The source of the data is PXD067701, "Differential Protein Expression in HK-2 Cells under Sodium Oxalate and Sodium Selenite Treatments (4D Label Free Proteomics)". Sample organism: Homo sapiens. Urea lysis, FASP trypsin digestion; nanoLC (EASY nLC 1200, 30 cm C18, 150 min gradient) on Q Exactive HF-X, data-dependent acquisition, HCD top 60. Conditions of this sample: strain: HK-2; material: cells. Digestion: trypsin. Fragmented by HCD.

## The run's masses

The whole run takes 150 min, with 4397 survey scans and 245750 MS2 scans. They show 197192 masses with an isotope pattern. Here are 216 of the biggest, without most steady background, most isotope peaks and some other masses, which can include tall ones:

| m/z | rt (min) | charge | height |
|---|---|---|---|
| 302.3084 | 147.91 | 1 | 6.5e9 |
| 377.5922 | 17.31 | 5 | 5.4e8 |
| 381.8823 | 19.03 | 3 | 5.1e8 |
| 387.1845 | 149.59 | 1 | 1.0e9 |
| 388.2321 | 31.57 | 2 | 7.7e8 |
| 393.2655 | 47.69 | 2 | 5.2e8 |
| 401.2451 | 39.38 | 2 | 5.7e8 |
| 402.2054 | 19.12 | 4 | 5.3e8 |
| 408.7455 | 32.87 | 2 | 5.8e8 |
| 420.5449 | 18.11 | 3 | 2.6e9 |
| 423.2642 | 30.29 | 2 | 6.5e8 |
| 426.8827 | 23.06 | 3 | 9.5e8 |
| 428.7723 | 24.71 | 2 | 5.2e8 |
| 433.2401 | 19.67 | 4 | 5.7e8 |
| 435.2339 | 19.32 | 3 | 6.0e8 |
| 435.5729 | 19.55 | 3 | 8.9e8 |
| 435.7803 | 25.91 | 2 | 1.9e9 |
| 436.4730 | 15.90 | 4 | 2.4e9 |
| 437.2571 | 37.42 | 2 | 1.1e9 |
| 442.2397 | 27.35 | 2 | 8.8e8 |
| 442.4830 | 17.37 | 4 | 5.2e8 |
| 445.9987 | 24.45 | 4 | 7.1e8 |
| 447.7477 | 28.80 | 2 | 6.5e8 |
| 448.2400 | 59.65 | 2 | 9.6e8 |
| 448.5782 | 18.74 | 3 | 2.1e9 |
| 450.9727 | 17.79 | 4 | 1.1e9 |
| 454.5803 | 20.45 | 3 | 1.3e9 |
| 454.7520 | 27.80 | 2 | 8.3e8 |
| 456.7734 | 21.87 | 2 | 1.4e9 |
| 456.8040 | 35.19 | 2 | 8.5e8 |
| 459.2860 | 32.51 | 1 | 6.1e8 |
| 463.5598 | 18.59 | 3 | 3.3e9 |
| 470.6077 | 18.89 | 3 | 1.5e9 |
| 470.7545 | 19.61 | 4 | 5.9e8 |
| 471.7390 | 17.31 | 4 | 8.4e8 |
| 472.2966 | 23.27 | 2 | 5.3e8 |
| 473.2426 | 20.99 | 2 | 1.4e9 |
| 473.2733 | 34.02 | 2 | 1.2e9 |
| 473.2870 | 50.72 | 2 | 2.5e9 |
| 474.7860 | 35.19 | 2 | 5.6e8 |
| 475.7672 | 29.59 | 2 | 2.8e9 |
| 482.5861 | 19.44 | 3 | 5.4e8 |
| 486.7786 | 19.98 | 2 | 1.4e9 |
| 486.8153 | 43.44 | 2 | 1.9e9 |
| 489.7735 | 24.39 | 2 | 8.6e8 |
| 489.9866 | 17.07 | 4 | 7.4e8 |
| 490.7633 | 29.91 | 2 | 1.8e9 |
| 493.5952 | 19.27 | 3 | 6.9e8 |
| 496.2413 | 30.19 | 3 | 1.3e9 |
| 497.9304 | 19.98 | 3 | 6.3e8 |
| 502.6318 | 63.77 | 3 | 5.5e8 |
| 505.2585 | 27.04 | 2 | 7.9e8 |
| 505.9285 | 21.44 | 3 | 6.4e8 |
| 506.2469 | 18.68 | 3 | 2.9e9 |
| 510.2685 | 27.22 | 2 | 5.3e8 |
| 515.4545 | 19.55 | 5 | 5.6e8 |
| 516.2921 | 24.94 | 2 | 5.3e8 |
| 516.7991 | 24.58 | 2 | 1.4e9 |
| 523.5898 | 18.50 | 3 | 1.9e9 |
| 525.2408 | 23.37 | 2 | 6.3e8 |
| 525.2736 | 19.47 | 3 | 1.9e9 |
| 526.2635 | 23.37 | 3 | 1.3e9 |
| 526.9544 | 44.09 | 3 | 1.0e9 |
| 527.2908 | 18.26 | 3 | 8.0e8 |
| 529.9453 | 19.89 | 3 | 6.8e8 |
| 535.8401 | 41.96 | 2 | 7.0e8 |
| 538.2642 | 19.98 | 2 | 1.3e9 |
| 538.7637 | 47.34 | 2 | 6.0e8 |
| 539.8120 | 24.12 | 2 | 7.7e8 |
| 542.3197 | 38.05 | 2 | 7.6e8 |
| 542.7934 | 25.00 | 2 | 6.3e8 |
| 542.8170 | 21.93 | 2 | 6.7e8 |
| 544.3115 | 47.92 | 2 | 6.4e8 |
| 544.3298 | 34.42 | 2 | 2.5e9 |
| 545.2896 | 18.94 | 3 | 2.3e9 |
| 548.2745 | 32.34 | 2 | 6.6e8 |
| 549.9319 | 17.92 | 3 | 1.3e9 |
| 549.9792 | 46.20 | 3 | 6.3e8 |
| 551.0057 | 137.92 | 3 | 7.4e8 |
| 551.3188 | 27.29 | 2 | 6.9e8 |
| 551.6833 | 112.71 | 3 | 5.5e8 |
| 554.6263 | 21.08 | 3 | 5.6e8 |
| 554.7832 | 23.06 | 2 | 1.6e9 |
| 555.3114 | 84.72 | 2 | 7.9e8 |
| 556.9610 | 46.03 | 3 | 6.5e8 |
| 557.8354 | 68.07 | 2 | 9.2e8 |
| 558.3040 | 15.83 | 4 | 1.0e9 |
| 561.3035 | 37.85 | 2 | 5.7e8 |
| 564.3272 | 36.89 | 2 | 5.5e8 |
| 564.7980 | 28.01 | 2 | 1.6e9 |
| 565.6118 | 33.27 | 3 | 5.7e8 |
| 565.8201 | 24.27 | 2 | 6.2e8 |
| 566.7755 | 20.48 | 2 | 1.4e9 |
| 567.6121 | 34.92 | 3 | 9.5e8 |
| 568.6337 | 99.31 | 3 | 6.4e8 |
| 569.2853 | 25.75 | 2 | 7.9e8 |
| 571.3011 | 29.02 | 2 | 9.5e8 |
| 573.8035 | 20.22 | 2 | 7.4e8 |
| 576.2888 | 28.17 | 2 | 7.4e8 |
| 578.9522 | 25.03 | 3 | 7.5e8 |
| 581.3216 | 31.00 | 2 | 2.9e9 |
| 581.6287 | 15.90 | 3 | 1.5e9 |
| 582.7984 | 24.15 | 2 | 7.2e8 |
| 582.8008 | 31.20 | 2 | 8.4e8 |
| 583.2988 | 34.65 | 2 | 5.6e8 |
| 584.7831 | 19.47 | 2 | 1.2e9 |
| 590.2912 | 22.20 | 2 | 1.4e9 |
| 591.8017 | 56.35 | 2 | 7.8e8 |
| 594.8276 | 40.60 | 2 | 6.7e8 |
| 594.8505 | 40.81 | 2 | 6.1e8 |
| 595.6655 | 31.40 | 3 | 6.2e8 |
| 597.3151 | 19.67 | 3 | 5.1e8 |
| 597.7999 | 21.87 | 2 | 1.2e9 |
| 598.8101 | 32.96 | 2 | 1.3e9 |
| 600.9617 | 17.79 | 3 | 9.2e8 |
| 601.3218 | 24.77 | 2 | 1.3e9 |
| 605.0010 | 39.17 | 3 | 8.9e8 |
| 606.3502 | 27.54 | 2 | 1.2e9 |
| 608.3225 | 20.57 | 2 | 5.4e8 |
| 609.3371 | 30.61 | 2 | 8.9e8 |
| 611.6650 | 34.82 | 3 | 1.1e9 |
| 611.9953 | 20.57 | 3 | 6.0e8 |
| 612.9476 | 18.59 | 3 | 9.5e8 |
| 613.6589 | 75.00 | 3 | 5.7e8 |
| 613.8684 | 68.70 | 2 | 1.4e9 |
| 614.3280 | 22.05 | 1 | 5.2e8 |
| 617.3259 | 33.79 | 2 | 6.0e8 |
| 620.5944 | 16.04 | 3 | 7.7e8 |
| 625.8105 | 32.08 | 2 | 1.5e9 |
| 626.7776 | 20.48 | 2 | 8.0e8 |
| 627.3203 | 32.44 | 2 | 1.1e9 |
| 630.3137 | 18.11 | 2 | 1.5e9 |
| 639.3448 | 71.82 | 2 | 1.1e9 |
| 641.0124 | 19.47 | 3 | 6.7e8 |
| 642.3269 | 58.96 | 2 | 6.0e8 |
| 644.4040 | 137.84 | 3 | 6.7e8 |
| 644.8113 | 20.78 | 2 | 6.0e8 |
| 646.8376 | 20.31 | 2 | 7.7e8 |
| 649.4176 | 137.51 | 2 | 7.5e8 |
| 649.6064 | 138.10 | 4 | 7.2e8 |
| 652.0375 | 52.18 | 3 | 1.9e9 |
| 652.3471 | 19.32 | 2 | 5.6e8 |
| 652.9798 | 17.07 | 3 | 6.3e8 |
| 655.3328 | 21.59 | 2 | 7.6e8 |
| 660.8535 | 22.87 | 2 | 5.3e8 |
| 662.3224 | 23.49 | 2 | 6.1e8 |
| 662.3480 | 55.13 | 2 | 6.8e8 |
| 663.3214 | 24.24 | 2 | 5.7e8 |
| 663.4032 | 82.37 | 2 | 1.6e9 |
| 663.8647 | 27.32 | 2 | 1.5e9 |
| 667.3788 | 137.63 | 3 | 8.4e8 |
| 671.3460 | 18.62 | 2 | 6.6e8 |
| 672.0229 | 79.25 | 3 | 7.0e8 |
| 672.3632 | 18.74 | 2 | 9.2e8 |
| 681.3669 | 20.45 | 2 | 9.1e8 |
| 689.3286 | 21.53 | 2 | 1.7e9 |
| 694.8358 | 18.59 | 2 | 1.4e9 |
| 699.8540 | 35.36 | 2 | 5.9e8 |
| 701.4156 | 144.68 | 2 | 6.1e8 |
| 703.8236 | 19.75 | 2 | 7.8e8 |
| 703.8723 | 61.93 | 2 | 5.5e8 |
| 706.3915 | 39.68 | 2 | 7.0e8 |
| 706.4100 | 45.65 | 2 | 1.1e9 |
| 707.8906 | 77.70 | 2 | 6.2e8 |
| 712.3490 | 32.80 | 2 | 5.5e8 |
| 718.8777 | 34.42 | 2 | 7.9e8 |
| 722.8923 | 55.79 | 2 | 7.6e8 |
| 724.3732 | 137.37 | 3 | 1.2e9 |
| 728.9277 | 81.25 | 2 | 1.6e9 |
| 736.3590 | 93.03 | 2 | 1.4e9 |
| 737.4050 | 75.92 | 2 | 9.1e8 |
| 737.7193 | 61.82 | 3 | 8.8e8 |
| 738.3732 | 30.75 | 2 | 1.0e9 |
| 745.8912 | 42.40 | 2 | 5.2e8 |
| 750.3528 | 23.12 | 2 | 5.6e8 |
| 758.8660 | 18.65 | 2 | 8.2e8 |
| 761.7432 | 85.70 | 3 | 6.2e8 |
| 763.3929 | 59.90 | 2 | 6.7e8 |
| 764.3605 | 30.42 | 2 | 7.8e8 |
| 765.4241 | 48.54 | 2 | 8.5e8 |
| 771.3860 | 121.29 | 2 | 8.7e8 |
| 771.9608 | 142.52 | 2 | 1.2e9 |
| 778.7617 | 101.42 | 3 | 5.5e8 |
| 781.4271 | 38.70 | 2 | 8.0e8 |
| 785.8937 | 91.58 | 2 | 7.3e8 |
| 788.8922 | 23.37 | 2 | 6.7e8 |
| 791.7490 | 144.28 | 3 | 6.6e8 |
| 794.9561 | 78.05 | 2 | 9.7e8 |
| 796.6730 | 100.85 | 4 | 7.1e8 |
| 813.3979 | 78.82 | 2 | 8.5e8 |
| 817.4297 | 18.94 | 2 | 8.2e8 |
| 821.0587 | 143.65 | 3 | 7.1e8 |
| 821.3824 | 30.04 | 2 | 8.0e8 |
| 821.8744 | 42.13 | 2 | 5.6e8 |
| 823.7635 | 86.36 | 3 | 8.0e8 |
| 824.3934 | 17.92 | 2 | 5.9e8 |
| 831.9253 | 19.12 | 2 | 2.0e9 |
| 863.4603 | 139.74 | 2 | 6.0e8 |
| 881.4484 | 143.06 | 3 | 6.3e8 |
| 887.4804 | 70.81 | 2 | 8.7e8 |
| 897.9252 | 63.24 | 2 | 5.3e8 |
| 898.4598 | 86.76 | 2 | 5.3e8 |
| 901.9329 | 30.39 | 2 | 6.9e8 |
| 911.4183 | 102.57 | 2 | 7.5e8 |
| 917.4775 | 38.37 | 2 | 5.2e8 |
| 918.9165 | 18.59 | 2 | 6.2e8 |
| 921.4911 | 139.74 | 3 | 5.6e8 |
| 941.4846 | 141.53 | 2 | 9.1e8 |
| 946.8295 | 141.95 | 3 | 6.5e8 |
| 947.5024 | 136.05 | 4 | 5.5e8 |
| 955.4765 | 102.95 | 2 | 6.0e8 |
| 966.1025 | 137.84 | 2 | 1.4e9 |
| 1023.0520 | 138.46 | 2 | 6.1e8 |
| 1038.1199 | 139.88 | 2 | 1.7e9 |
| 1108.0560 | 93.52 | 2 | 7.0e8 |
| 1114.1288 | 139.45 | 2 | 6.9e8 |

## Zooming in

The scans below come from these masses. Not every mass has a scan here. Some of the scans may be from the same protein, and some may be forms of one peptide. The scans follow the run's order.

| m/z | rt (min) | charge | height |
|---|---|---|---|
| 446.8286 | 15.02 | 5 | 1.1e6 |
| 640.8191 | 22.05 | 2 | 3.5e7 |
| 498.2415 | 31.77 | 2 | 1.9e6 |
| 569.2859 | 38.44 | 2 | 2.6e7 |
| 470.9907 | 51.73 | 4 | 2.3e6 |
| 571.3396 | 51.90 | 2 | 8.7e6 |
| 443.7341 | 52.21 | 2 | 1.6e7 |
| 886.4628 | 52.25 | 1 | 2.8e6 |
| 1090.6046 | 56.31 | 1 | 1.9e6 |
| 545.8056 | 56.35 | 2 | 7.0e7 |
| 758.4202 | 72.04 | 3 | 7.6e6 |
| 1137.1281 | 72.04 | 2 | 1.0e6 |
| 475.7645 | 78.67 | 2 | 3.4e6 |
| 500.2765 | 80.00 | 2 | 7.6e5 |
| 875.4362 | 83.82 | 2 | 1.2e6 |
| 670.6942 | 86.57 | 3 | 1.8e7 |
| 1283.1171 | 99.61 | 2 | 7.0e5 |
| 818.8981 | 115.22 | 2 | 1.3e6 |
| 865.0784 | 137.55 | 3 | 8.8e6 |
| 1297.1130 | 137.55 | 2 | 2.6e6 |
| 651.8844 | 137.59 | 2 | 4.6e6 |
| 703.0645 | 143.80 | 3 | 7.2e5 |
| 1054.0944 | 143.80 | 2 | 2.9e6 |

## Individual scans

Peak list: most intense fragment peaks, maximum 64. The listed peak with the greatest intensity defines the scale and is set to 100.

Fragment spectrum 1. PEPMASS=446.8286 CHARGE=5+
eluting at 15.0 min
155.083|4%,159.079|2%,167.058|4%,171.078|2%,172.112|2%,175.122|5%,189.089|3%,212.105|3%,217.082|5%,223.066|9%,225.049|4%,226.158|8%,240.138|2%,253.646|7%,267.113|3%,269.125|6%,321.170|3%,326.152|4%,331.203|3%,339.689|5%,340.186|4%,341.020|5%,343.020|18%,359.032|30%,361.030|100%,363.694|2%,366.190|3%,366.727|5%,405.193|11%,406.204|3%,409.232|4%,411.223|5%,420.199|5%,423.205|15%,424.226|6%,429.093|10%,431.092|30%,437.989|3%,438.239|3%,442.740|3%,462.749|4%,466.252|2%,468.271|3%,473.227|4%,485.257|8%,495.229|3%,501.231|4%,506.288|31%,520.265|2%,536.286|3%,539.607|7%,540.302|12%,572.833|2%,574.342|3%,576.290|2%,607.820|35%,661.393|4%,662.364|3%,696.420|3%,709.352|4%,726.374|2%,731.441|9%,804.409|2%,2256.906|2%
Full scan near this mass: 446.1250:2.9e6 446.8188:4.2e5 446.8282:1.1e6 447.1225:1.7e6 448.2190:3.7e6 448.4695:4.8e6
Annotation:
* 661.39 = y6
* 331.20 = y6^2
* 366.73 = y7^2
* 424.23 = y8^2
* 804.41 = y15^2
* 267.11 = b2
* 495.23 = b4
* 420.20 = b7^2
* 520.27 = b9^2
* 466.25 = y9-17^2
Rank 1: HEVEKSEISENTDASGKIEK
Assignment confidence: probable
Protein: LIM domain and actin-binding protein 1 (LIMA1, Q9UHB6)

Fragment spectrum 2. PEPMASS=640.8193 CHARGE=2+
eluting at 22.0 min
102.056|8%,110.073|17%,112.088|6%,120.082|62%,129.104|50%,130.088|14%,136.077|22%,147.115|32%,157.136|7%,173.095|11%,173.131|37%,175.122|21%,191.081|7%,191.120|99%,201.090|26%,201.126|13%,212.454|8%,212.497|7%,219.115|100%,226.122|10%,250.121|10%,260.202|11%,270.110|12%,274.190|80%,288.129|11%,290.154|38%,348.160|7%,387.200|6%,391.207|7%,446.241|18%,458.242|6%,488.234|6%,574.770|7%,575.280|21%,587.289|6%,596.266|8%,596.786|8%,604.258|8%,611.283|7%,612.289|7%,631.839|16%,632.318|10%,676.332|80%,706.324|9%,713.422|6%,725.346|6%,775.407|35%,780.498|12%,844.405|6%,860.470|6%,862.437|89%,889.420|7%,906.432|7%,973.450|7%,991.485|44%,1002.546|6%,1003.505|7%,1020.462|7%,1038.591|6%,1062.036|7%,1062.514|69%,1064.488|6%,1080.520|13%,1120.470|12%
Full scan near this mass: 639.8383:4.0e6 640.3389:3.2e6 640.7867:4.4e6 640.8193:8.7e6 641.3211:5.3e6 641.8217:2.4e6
Annotation:
* 175.12 = y1
* 274.19 = y2
* 446.24 = y4
* 575.28 = y5
* 676.33 = y6
* 775.41 = y7
* 862.44 = y8
* 991.49 = y9
* 1062.51 = y10
* 219.12 = b2
* 290.15 = b3
* 596.79 = y11-17^2
* 587.29 = b6-18
* 191.12 = a2
* 173.10 = internal AE-28
* 173.13 = internal VT-28
* 201.09 = internal AE
* 201.13 = internal VT
* 348.16 = internal FAE
* 102.06 = imm(E)
* 112.09 = imm(R-17)
* 120.08 = imm(F)
Rank 1: AFAESVTEGDVR
Assignment confidence: confident
Protein: Dihydrolipoyllysine-residue succinyltransferase component of 2-oxoglutarate dehydrogenase complex, mitochondrial (DLST, P36957)

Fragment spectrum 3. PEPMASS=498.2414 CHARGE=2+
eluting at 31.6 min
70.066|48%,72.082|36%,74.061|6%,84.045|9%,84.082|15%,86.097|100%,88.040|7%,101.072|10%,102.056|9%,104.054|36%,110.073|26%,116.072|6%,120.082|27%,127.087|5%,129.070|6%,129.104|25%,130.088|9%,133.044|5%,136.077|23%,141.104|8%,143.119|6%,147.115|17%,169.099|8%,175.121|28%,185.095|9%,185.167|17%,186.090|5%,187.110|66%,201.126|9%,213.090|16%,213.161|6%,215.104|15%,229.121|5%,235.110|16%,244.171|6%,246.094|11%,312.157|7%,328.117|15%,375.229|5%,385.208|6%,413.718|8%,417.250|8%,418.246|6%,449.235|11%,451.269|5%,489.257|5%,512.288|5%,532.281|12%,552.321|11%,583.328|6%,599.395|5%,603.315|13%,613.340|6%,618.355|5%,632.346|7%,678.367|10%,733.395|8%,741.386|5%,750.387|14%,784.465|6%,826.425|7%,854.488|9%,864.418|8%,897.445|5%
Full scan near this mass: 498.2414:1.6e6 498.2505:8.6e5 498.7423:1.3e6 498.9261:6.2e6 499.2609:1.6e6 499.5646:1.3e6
Annotation:
* 175.12 = y1
* 417.25 = y3
* 532.28 = y4
* 603.32 = y5
* 750.39 = y6
* 246.09 = b2
* 84.05 = imm(E-18)
* 86.10 = imm(L/I)
* 88.04 = imm(D)
* 102.06 = imm(E)
* 104.05 = imm(M)
* 120.08 = imm(F)
Rank 1: MNFADIER
Assignment confidence: probable
Protein: Dihydrolipoyllysine-residue succinyltransferase component of 2-oxoglutarate dehydrogenase complex, mitochondrial (DLST, P36957)

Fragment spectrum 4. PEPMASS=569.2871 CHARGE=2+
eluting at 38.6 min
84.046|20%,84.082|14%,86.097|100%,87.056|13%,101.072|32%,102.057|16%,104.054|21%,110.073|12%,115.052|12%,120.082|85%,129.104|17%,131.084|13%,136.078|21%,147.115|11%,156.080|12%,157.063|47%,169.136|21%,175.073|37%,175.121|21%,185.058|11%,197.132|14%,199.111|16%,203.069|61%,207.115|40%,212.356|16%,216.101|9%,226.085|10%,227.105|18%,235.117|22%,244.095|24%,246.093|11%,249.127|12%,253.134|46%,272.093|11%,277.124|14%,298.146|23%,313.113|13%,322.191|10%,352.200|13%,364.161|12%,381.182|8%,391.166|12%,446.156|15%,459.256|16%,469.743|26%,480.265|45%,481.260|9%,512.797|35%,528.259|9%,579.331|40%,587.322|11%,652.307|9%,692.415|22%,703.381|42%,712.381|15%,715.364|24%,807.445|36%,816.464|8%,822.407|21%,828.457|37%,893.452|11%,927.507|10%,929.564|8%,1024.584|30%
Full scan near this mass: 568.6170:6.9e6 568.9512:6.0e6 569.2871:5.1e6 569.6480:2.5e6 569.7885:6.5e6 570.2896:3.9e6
Annotation:
* 175.12 = y1
* 322.19 = y2
* 480.27 = y4
* 579.33 = y5
* 692.42 = y6
* 807.45 = y7
* 203.07 = b2
* 446.16 = b4
* 459.26 = y8-18^2
* 185.06 = b2-18
* 175.07 = a2
* 84.05 = imm(Q-17)
* 86.10 = imm(L/I)
* 101.07 = imm(Q)
* 120.08 = imm(F)
Rank 1: DSQDLVASFR
Assignment confidence: confident
Protein: Retinoblastoma-binding protein 5 (RBBP5, Q15291)

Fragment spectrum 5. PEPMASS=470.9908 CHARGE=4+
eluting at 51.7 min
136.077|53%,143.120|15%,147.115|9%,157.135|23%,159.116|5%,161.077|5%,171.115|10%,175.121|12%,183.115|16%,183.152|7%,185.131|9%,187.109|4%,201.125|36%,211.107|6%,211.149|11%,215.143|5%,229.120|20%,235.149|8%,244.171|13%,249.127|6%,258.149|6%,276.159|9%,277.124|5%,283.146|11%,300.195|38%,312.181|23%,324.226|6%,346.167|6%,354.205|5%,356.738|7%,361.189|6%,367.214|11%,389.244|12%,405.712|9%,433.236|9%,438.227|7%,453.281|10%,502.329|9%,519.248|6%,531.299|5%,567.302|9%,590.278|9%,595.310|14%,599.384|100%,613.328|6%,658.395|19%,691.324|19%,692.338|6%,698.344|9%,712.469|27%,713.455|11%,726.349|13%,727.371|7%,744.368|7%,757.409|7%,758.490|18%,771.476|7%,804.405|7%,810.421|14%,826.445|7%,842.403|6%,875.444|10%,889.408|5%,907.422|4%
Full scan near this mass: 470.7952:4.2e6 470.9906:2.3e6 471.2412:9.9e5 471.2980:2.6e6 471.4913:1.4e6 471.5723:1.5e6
Annotation:
* 175.12 = y1
* 312.18 = y2
* 590.28 = y4
* 691.32 = y5
* 346.17 = y5^2
* 804.41 = y6
* 875.44 = y7
* 438.23 = y7^2
* 229.12 = b2
* 613.33 = b5
* 744.37 = b6
* 907.42 = b7
* 211.11 = b2-18
* 367.21 = b3-18
* 595.31 = b5-18
* 726.35 = b6-18
* 889.41 = b7-18
* 201.13 = a2
* 136.08 = imm(Y)
Rank 1: EVRPMMYVALTYDHR
Assignment confidence: confident
Protein: Dihydrolipoyllysine-residue succinyltransferase component of 2-oxoglutarate dehydrogenase complex, mitochondrial (DLST, P36957)

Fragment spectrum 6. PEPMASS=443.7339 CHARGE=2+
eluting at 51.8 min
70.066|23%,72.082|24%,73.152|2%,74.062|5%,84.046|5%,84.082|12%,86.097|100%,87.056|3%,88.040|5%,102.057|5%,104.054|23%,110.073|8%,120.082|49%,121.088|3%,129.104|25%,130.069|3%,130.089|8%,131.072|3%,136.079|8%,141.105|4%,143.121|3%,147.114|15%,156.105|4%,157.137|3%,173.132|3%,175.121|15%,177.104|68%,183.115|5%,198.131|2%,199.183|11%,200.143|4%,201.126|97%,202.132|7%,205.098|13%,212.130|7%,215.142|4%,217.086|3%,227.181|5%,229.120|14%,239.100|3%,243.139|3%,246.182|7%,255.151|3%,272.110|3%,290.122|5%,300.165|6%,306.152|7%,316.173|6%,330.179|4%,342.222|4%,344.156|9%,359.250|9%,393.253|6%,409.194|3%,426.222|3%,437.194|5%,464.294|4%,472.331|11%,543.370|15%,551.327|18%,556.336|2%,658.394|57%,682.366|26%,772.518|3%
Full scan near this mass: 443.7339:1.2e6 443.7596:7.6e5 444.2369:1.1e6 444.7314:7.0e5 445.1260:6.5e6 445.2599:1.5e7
Annotation:
* 147.11 = y1
* 246.18 = y2
* 393.25 = y3
* 464.29 = y4
* 551.33 = y5
* 682.37 = y6
* 205.10 = b2
* 129.10 = y1-18
* 130.09 = y1-17
* 177.10 = a2
* 72.08 = imm(V)
* 84.08 = imm(K-17)
* 104.05 = imm(M)
* 120.08 = imm(F)
Rank 1: GFMSAFVK
Assignment confidence: probable
Protein: Dihydrolipoyllysine-residue succinyltransferase component of 2-oxoglutarate dehydrogenase complex, mitochondrial (DLST, P36957)

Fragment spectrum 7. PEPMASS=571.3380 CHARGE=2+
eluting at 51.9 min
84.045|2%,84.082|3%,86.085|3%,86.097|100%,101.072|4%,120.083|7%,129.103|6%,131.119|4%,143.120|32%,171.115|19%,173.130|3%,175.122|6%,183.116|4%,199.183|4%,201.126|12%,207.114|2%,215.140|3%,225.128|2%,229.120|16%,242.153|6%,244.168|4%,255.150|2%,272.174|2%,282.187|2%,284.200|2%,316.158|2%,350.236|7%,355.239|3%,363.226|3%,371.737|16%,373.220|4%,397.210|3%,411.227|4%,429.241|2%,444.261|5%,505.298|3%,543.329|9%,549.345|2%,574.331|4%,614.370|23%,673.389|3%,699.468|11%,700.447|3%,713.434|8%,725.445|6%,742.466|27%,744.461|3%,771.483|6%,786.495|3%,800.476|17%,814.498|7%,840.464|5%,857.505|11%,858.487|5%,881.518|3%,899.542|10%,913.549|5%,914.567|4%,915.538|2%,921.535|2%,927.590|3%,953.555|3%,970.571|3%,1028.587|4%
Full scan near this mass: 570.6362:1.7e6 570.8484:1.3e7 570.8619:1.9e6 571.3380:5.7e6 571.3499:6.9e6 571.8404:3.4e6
Annotation:
* 175.12 = y1
* 272.17 = y2
* 373.22 = y3
* 444.26 = y4
* 543.33 = y5
* 614.37 = y6
* 713.43 = y7
* 800.48 = y8
* 913.55 = y9
* 1028.59 = y10
* 229.12 = b2
* 429.24 = b4
* 255.15 = y2-17
* 411.23 = b4-18
* 201.13 = a2
* 143.12 = internal VA-28
* 171.12 = internal VA
* 242.15 = internal AVA
* 86.10 = imm(L/I)
Rank 1: IDISVAVATPR
Assignment confidence: confident
Protein: Dihydrolipoyllysine-residue succinyltransferase component of 2-oxoglutarate dehydrogenase complex, mitochondrial (DLST, P36957)

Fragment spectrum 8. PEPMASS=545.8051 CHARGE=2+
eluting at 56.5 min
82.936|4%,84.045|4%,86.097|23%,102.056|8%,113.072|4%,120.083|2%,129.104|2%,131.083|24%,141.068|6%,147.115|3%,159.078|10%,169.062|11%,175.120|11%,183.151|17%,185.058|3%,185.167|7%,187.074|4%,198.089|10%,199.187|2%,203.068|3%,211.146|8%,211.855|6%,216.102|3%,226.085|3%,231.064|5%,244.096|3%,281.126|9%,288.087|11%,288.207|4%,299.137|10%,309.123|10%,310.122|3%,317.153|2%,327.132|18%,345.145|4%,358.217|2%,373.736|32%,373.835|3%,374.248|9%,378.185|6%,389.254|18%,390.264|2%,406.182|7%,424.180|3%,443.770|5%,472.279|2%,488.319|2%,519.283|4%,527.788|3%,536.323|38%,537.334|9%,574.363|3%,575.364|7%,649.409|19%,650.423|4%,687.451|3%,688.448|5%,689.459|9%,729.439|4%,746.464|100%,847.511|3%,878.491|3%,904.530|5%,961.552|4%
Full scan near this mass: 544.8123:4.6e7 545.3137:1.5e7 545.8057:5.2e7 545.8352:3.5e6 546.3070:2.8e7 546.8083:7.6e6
Annotation:
* 175.12 = y1
* 288.21 = y2
* 389.25 = y3
* 536.32 = y4
* 649.41 = y5
* 746.46 = y6
* 373.74 = y6^2
* 847.51 = y7
* 904.53 = y8
* 961.55 = y9
* 187.07 = b2
* 244.10 = b3
* 345.15 = b4
* 729.44 = y6-17
* 443.77 = y8-18^2
* 472.28 = y9-18^2
* 169.06 = b2-18
* 226.09 = b3-18
* 327.13 = b4-18
* 424.18 = b5-18
* 102.06 = a1
* 159.08 = a2
* 216.10 = a3
* 183.15 = internal PL-28
* 211.15 = internal PL
* 358.22 = internal PLF
* 84.05 = imm(E-18)
* 86.10 = imm(L/I)
* 120.08 = imm(F)
Rank 1: EGGTPLFTLR
Assignment confidence: confident
Protein: Dihydrolipoyllysine-residue succinyltransferase component of 2-oxoglutarate dehydrogenase complex, mitochondrial (DLST, P36957)

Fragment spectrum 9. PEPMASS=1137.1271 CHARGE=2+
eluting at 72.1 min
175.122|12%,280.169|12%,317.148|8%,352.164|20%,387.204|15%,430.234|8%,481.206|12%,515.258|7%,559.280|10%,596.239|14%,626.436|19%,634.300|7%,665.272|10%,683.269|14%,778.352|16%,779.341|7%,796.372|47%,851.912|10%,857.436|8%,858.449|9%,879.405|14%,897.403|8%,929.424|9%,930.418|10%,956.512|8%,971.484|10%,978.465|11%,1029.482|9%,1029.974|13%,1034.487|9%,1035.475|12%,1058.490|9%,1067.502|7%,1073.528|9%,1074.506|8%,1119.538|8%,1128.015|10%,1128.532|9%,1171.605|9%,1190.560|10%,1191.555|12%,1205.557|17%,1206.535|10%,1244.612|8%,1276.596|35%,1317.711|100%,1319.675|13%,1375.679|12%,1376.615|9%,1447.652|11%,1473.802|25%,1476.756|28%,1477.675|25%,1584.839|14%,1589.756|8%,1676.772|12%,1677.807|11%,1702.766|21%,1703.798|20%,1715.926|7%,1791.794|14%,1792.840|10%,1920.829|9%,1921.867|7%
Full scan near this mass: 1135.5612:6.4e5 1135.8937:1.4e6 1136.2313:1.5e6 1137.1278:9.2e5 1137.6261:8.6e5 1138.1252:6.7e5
Annotation:
* 626.44 = y6
* 1317.71 = y12
* 1473.80 = y14
* 317.15 = b3
* 430.23 = b4
* 559.28 = b5
* 857.44 = b8
* 956.51 = b9
* 1584.84 = y15-17
* 481.21 = internal DEVH
Rank 1: TTNIELQGVPNDEVHPLLGVK
Assignment confidence: probable
Protein: Retinoblastoma-binding protein 5 (RBBP5, Q15291)

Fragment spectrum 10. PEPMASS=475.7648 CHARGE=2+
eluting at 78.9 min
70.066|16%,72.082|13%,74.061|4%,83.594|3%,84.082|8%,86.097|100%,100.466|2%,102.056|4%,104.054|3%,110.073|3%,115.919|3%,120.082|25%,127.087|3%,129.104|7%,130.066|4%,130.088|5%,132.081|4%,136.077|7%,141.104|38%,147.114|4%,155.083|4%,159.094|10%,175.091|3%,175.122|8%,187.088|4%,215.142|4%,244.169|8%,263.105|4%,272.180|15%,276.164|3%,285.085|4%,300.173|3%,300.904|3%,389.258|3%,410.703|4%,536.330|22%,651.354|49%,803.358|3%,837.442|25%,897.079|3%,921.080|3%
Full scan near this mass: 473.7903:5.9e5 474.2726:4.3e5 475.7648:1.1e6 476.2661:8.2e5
Annotation:
* 175.12 = y1
* 276.16 = y2
* 389.26 = y3
* 536.33 = y4
* 651.35 = y5
* 837.44 = y6
* 300.17 = b2
* 410.70 = y6-17^2
* 272.18 = a2
* 215.14 = internal LT
* 263.11 = internal DF
* 74.06 = imm(T)
* 86.10 = imm(L/I)
* 120.08 = imm(F)
* 159.09 = imm(W)
Rank 1: IWDFLTR
Assignment confidence: confident
Protein: Retinoblastoma-binding protein 5 (RBBP5, Q15291)

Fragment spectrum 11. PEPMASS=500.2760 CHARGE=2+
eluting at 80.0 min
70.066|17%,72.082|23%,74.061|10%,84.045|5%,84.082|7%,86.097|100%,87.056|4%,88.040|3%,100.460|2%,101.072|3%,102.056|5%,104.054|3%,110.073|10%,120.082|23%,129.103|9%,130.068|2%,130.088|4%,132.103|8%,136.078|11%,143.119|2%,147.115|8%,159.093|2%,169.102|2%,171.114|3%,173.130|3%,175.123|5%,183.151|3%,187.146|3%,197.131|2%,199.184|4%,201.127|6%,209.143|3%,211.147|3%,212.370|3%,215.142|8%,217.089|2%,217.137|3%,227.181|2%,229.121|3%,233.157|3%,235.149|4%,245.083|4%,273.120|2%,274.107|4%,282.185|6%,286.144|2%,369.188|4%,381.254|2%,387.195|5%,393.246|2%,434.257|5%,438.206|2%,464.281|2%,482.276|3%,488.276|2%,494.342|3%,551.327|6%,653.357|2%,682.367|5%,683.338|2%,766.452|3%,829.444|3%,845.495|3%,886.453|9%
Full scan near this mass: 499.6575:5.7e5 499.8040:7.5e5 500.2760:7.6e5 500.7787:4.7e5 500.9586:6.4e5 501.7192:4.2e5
Compared with scan 6, this peptide measures about 113.08 Da heavier. Shared peaks include that scan's y1, y3, y5 and y6.
Annotation:
* 147.12 = y1
* 393.25 = y3
* 464.28 = y4
* 551.33 = y5
* 682.37 = y6
* 829.44 = y7
* 886.45 = y8
* 171.11 = b2
* 129.10 = y1-18
* 130.09 = y1-17
* 143.12 = a2
* 72.08 = imm(V)
* 84.08 = imm(K-17)
* 86.10 = imm(L/I)
* 104.05 = imm(M)
* 120.08 = imm(F)
Rank 1: LGFMSAFVK
Assignment confidence: confident
Protein: Dihydrolipoyllysine-residue succinyltransferase component of 2-oxoglutarate dehydrogenase complex, mitochondrial (DLST, P36957)

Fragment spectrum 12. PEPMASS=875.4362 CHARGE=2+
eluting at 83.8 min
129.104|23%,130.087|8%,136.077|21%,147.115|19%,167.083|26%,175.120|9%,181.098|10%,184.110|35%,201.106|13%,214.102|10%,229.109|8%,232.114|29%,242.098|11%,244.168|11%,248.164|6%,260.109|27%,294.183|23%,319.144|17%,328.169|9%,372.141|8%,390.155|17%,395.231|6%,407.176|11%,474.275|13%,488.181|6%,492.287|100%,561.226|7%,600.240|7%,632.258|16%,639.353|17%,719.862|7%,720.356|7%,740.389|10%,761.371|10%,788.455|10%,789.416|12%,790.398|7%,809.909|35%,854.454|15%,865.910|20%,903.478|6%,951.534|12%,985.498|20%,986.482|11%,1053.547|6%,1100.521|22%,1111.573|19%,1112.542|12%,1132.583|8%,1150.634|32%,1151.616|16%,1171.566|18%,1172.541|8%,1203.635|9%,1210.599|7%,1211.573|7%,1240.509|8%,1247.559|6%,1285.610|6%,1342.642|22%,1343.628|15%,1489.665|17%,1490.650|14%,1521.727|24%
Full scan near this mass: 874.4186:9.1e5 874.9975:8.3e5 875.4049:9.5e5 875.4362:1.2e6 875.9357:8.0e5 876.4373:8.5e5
Annotation:
* 147.12 = y1
* 248.16 = y2
* 492.29 = y4
* 1053.55 = y9
* 1150.63 = y10
* 1521.73 = y13
* 761.37 = y13^2
* 809.91 = y14^2
* 600.24 = b5
* 129.10 = y1-18
* 130.09 = y1-17
* 474.28 = y4-18
* 201.11 = a2
* 136.08 = imm(Y)
Rank 1: MPPNC[Carbamidomethyl]PPTLYSLMTK
Assignment confidence: confident
Protein: Focal adhesion kinase 1 (PTK2, Q05397)

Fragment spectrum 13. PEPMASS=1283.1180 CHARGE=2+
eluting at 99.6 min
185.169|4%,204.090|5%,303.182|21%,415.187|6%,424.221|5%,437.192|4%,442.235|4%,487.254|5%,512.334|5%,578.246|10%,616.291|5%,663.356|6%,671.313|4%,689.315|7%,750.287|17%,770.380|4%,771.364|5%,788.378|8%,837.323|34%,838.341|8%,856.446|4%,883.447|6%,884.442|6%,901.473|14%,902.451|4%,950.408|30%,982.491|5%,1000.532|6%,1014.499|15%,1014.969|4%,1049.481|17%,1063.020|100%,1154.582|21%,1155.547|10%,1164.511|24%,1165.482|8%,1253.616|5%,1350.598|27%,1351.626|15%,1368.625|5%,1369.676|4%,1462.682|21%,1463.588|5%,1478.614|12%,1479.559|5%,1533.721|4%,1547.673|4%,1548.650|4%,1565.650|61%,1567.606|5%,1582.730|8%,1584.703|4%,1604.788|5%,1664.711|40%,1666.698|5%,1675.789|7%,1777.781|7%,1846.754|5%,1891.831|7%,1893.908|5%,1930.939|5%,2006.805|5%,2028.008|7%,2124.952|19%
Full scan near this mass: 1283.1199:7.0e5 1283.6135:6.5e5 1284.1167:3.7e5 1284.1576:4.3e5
Annotation:
* 303.18 = y2
* 578.25 = y4
* 750.29 = y6
* 837.32 = y7
* 950.41 = y8
* 1049.48 = y9
* 1164.51 = y10
* 1350.60 = y11
* 1478.61 = y12
* 1565.65 = y13
* 1664.71 = y14
* 1891.83 = y16
* 788.38 = b8
* 901.47 = b9
* 1000.53 = b10
* 1547.67 = y13-18
* 1548.65 = y13-17
* 770.38 = b8-18
* 771.36 = b8-17
* 883.45 = b9-18
* 884.44 = b9-17
* 185.17 = a2
* 442.24 = internal DNIV
Rank 1: LVSASTDNIVSQWDVLSGDC[Carbamidomethyl]DQR
Assignment confidence: confident
Protein: Retinoblastoma-binding protein 5 (RBBP5, Q15291)

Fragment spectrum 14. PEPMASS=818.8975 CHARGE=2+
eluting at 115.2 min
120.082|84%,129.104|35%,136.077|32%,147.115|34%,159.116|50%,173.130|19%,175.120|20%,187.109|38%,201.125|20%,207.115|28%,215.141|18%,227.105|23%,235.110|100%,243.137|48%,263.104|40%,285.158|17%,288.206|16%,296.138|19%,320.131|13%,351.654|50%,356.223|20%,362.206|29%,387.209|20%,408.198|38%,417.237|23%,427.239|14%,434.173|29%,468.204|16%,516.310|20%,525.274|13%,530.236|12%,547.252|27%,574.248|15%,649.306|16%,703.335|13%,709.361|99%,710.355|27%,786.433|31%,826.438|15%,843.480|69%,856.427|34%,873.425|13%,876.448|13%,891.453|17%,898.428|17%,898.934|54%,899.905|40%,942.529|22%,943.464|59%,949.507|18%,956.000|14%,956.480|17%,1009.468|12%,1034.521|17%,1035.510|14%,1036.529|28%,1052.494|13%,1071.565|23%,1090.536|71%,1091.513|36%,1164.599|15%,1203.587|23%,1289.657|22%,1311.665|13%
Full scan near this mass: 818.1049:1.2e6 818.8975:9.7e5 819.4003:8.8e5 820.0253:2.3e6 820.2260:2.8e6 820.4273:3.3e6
Annotation:
* 147.12 = y1
* 362.21 = y3
* 525.27 = y4
* 709.36 = y6
* 856.43 = y7
* 943.46 = y8
* 1090.54 = y9
* 263.10 = b2
* 320.13 = b3
* 434.17 = b4
* 547.25 = b5
* 129.10 = y1-18
* 530.24 = b5-17
* 235.11 = a2
* 285.16 = internal GNL
* 120.08 = imm(F)
* 136.08 = imm(Y)
Rank 1: DFGNLFSFPSYSQK
Assignment confidence: confident
Protein: DNA topoisomerase 2-beta (TOP2B, Q02880)

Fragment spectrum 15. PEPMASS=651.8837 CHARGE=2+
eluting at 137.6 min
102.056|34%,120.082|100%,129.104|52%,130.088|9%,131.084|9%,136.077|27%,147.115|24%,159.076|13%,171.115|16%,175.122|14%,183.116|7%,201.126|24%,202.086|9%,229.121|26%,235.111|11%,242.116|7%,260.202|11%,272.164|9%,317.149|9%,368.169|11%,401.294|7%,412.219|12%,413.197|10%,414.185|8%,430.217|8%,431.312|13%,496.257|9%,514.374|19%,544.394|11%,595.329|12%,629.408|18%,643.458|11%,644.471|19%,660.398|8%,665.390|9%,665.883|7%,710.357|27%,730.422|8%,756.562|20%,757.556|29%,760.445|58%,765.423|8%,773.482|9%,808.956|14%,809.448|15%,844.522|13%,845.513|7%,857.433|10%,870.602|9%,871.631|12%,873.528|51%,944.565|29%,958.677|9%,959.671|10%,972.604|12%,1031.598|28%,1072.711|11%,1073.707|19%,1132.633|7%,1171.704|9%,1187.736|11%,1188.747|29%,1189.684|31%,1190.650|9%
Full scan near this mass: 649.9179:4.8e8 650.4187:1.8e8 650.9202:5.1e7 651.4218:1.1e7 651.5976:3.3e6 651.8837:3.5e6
Annotation:
* 175.12 = y1
* 401.29 = y3
* 514.37 = y4
* 629.41 = y5
* 760.45 = y6
* 873.53 = y7
* 944.57 = y8
* 1031.60 = y9
* 1132.63 = y10
* 1189.68 = y11
* 595.33 = y11^2
* 171.12 = b2
* 272.16 = b3
* 412.22 = b5-18
* 317.15 = internal GTSA
Rank 1: IGTSAIMDLLLR
Assignment confidence: probable
Next best: IGTSALMDLLLR - unlikely
Protein: Serine/threonine-protein phosphatase 6 regulatory subunit 3 (PPP6R3, Q5H9R7) (or a close relative)

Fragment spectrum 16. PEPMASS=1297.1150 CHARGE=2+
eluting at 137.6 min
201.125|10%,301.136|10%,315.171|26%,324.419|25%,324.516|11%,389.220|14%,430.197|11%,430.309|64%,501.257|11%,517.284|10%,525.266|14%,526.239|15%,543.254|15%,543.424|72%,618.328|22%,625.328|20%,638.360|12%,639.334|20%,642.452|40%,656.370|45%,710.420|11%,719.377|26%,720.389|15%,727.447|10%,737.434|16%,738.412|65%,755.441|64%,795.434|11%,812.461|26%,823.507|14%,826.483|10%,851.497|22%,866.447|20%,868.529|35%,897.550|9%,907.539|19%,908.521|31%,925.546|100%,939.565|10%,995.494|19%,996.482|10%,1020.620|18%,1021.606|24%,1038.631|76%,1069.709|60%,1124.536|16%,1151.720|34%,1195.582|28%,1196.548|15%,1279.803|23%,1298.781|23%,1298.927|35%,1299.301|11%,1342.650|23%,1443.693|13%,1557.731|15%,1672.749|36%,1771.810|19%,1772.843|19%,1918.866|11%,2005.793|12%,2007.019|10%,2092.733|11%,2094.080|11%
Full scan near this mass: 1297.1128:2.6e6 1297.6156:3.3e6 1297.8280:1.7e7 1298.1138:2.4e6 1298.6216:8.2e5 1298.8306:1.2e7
Annotation:
* 389.22 = y3
* 517.28 = y4
* 618.33 = y5
* 719.38 = y6
* 866.45 = y7
* 995.49 = y8
* 1124.54 = y9
* 1195.58 = y10
* 1342.65 = y11
* 1443.69 = y12
* 1557.73 = y13
* 1672.75 = y14
* 1771.81 = y15
* 201.13 = b2
* 315.17 = b3
* 501.26 = b4
Rank 1: SLNWSSFVDNTFAEEFTTQNQK
Assignment confidence: confident
Protein: LIM domain and actin-binding protein 1 (LIMA1, Q9UHB6)

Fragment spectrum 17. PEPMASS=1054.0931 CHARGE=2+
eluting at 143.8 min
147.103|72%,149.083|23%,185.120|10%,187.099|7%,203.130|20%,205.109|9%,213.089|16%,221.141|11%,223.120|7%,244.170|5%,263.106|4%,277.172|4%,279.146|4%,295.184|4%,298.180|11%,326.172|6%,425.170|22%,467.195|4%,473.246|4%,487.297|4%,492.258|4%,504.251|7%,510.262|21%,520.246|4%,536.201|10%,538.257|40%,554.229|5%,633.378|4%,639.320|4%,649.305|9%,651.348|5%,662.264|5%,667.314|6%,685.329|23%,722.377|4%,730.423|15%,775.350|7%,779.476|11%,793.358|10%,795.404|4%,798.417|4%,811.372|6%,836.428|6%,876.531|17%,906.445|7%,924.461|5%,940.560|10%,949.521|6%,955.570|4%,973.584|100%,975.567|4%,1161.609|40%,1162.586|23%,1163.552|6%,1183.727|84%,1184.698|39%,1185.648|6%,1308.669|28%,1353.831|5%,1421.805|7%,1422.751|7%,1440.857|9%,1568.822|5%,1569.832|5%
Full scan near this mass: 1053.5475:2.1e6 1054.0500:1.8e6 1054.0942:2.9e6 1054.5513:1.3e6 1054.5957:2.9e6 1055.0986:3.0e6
Annotation:
* 244.17 = y2
* 779.48 = y7
* 876.53 = y8
* 973.58 = y9
* 1183.73 = y11
* 1353.83 = y13
* 1440.86 = y14
* 263.11 = b2
* 467.20 = b4
* 554.23 = b5
* 667.31 = b6
* 811.37 = b8
* 924.46 = b9
* 955.57 = y9-18
* 649.31 = b6-18
* 793.36 = b8-18
* 906.45 = b9-18
* 639.32 = a6
* 504.25 = internal PPPPD
Rank 1: DFFGSISGIPLPPPPDLLPK
Assignment confidence: confident
Protein: Beta-galactosidase-1-like protein 2 (GLB1L2, Q8IW92)

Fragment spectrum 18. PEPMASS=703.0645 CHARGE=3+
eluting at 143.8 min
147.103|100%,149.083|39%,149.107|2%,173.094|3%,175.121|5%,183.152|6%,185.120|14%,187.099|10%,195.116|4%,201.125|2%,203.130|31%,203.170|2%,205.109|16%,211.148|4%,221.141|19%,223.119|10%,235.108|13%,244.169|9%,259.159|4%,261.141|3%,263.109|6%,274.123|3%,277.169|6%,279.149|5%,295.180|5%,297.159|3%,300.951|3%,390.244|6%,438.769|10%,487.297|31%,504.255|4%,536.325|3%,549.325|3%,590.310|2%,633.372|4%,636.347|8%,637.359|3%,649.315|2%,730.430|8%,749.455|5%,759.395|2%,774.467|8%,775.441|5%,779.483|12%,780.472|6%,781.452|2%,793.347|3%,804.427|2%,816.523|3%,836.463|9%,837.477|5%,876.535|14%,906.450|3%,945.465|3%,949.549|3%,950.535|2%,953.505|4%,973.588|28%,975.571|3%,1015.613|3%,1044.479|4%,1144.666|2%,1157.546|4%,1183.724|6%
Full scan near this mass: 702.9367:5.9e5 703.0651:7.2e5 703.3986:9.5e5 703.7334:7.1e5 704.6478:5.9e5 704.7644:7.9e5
The same neutral mass as scan 17, in a different charge state and at about the same time. Shared peaks include that scan's b2, y2, y7, y8, y9 and y11.
Annotation:
* 244.17 = y2
* 779.48 = y7
* 390.24 = y7^2
* 876.54 = y8
* 438.77 = y8^2
* 973.59 = y9
* 487.30 = y9^2
* 1183.72 = y11
* 263.11 = b2
* 649.32 = b6-18
* 906.45 = b9-18
* 235.11 = a2
* 504.26 = internal PPPPD
* 633.37 = internal PPPDLL
Rank 1: DFFGSISGIPLPPPPDLLPK
Assignment confidence: probable
Protein: Beta-galactosidase-1-like protein 2 (GLB1L2, Q8IW92)

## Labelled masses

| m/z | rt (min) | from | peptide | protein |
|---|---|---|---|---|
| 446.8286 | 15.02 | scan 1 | HEVEKSEISENTDASGKIEK | LIMA1 |
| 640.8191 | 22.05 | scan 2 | AFAESVTEGDVR | DLST |
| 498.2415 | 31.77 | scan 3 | MNFADIER | DLST |
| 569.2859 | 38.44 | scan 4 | DSQDLVASFR | RBBP5 |
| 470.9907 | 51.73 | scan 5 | EVRPMMYVALTYDHR | DLST |
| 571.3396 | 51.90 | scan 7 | IDISVAVATPR | DLST |
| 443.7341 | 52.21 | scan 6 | GFMSAFVK | DLST |
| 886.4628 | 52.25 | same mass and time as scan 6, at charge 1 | GFMSAFVK | DLST |
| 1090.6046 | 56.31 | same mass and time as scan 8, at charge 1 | EGGTPLFTLR | DLST |
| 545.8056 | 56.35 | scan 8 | EGGTPLFTLR | DLST |
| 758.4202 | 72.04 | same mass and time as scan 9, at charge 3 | TTNIELQGVPNDEVHPLLGVK | RBBP5 |
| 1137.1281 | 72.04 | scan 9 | TTNIELQGVPNDEVHPLLGVK | RBBP5 |
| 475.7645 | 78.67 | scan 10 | IWDFLTR | RBBP5 |
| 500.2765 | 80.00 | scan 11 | LGFMSAFVK | DLST |
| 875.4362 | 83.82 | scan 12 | MPPNC[Carbamidomethyl]PPTLYSLMTK | PTK2 |
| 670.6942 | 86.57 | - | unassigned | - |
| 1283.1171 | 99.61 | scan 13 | LVSASTDNIVSQWDVLSGDC[Carbamidomethyl]DQR | RBBP5 |
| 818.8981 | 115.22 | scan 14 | DFGNLFSFPSYSQK | TOP2B |
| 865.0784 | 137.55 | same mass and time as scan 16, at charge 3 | SLNWSSFVDNTFAEEFTTQNQK | LIMA1 |
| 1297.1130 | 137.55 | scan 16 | SLNWSSFVDNTFAEEFTTQNQK | LIMA1 |
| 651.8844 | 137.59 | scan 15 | IGTSAIMDLLLR | PPP6R3 (or a close relative) |
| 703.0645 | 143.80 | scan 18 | DFFGSISGIPLPPPPDLLPK | GLB1L2 |
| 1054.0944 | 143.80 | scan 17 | DFFGSISGIPLPPPPDLLPK | GLB1L2 |

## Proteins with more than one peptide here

- Scans 1 and 16: 2 peptides of LIM domain and actin-binding protein 1 (LIMA1, Q9UHB6). These scans cover residues 170-189 and 704-725 of its 759 residues.
- Scans 2, 3, 5, 6, 7, 8 and 11: 7 peptides of Dihydrolipoyllysine-residue succinyltransferase component of 2-oxoglutarate dehydrogenase complex, mitochondrial (DLST, P36957). These scans cover residues 77-88, 135-144, 278-286, 315-325, 338-345 and 411-425 of its 453 residues.
- Scans 4, 9, 10 and 13: 4 peptides of Retinoblastoma-binding protein 5 (RBBP5, Q15291). These scans cover residues 50-56, 81-103, 181-190 and 454-474 of its 538 residues.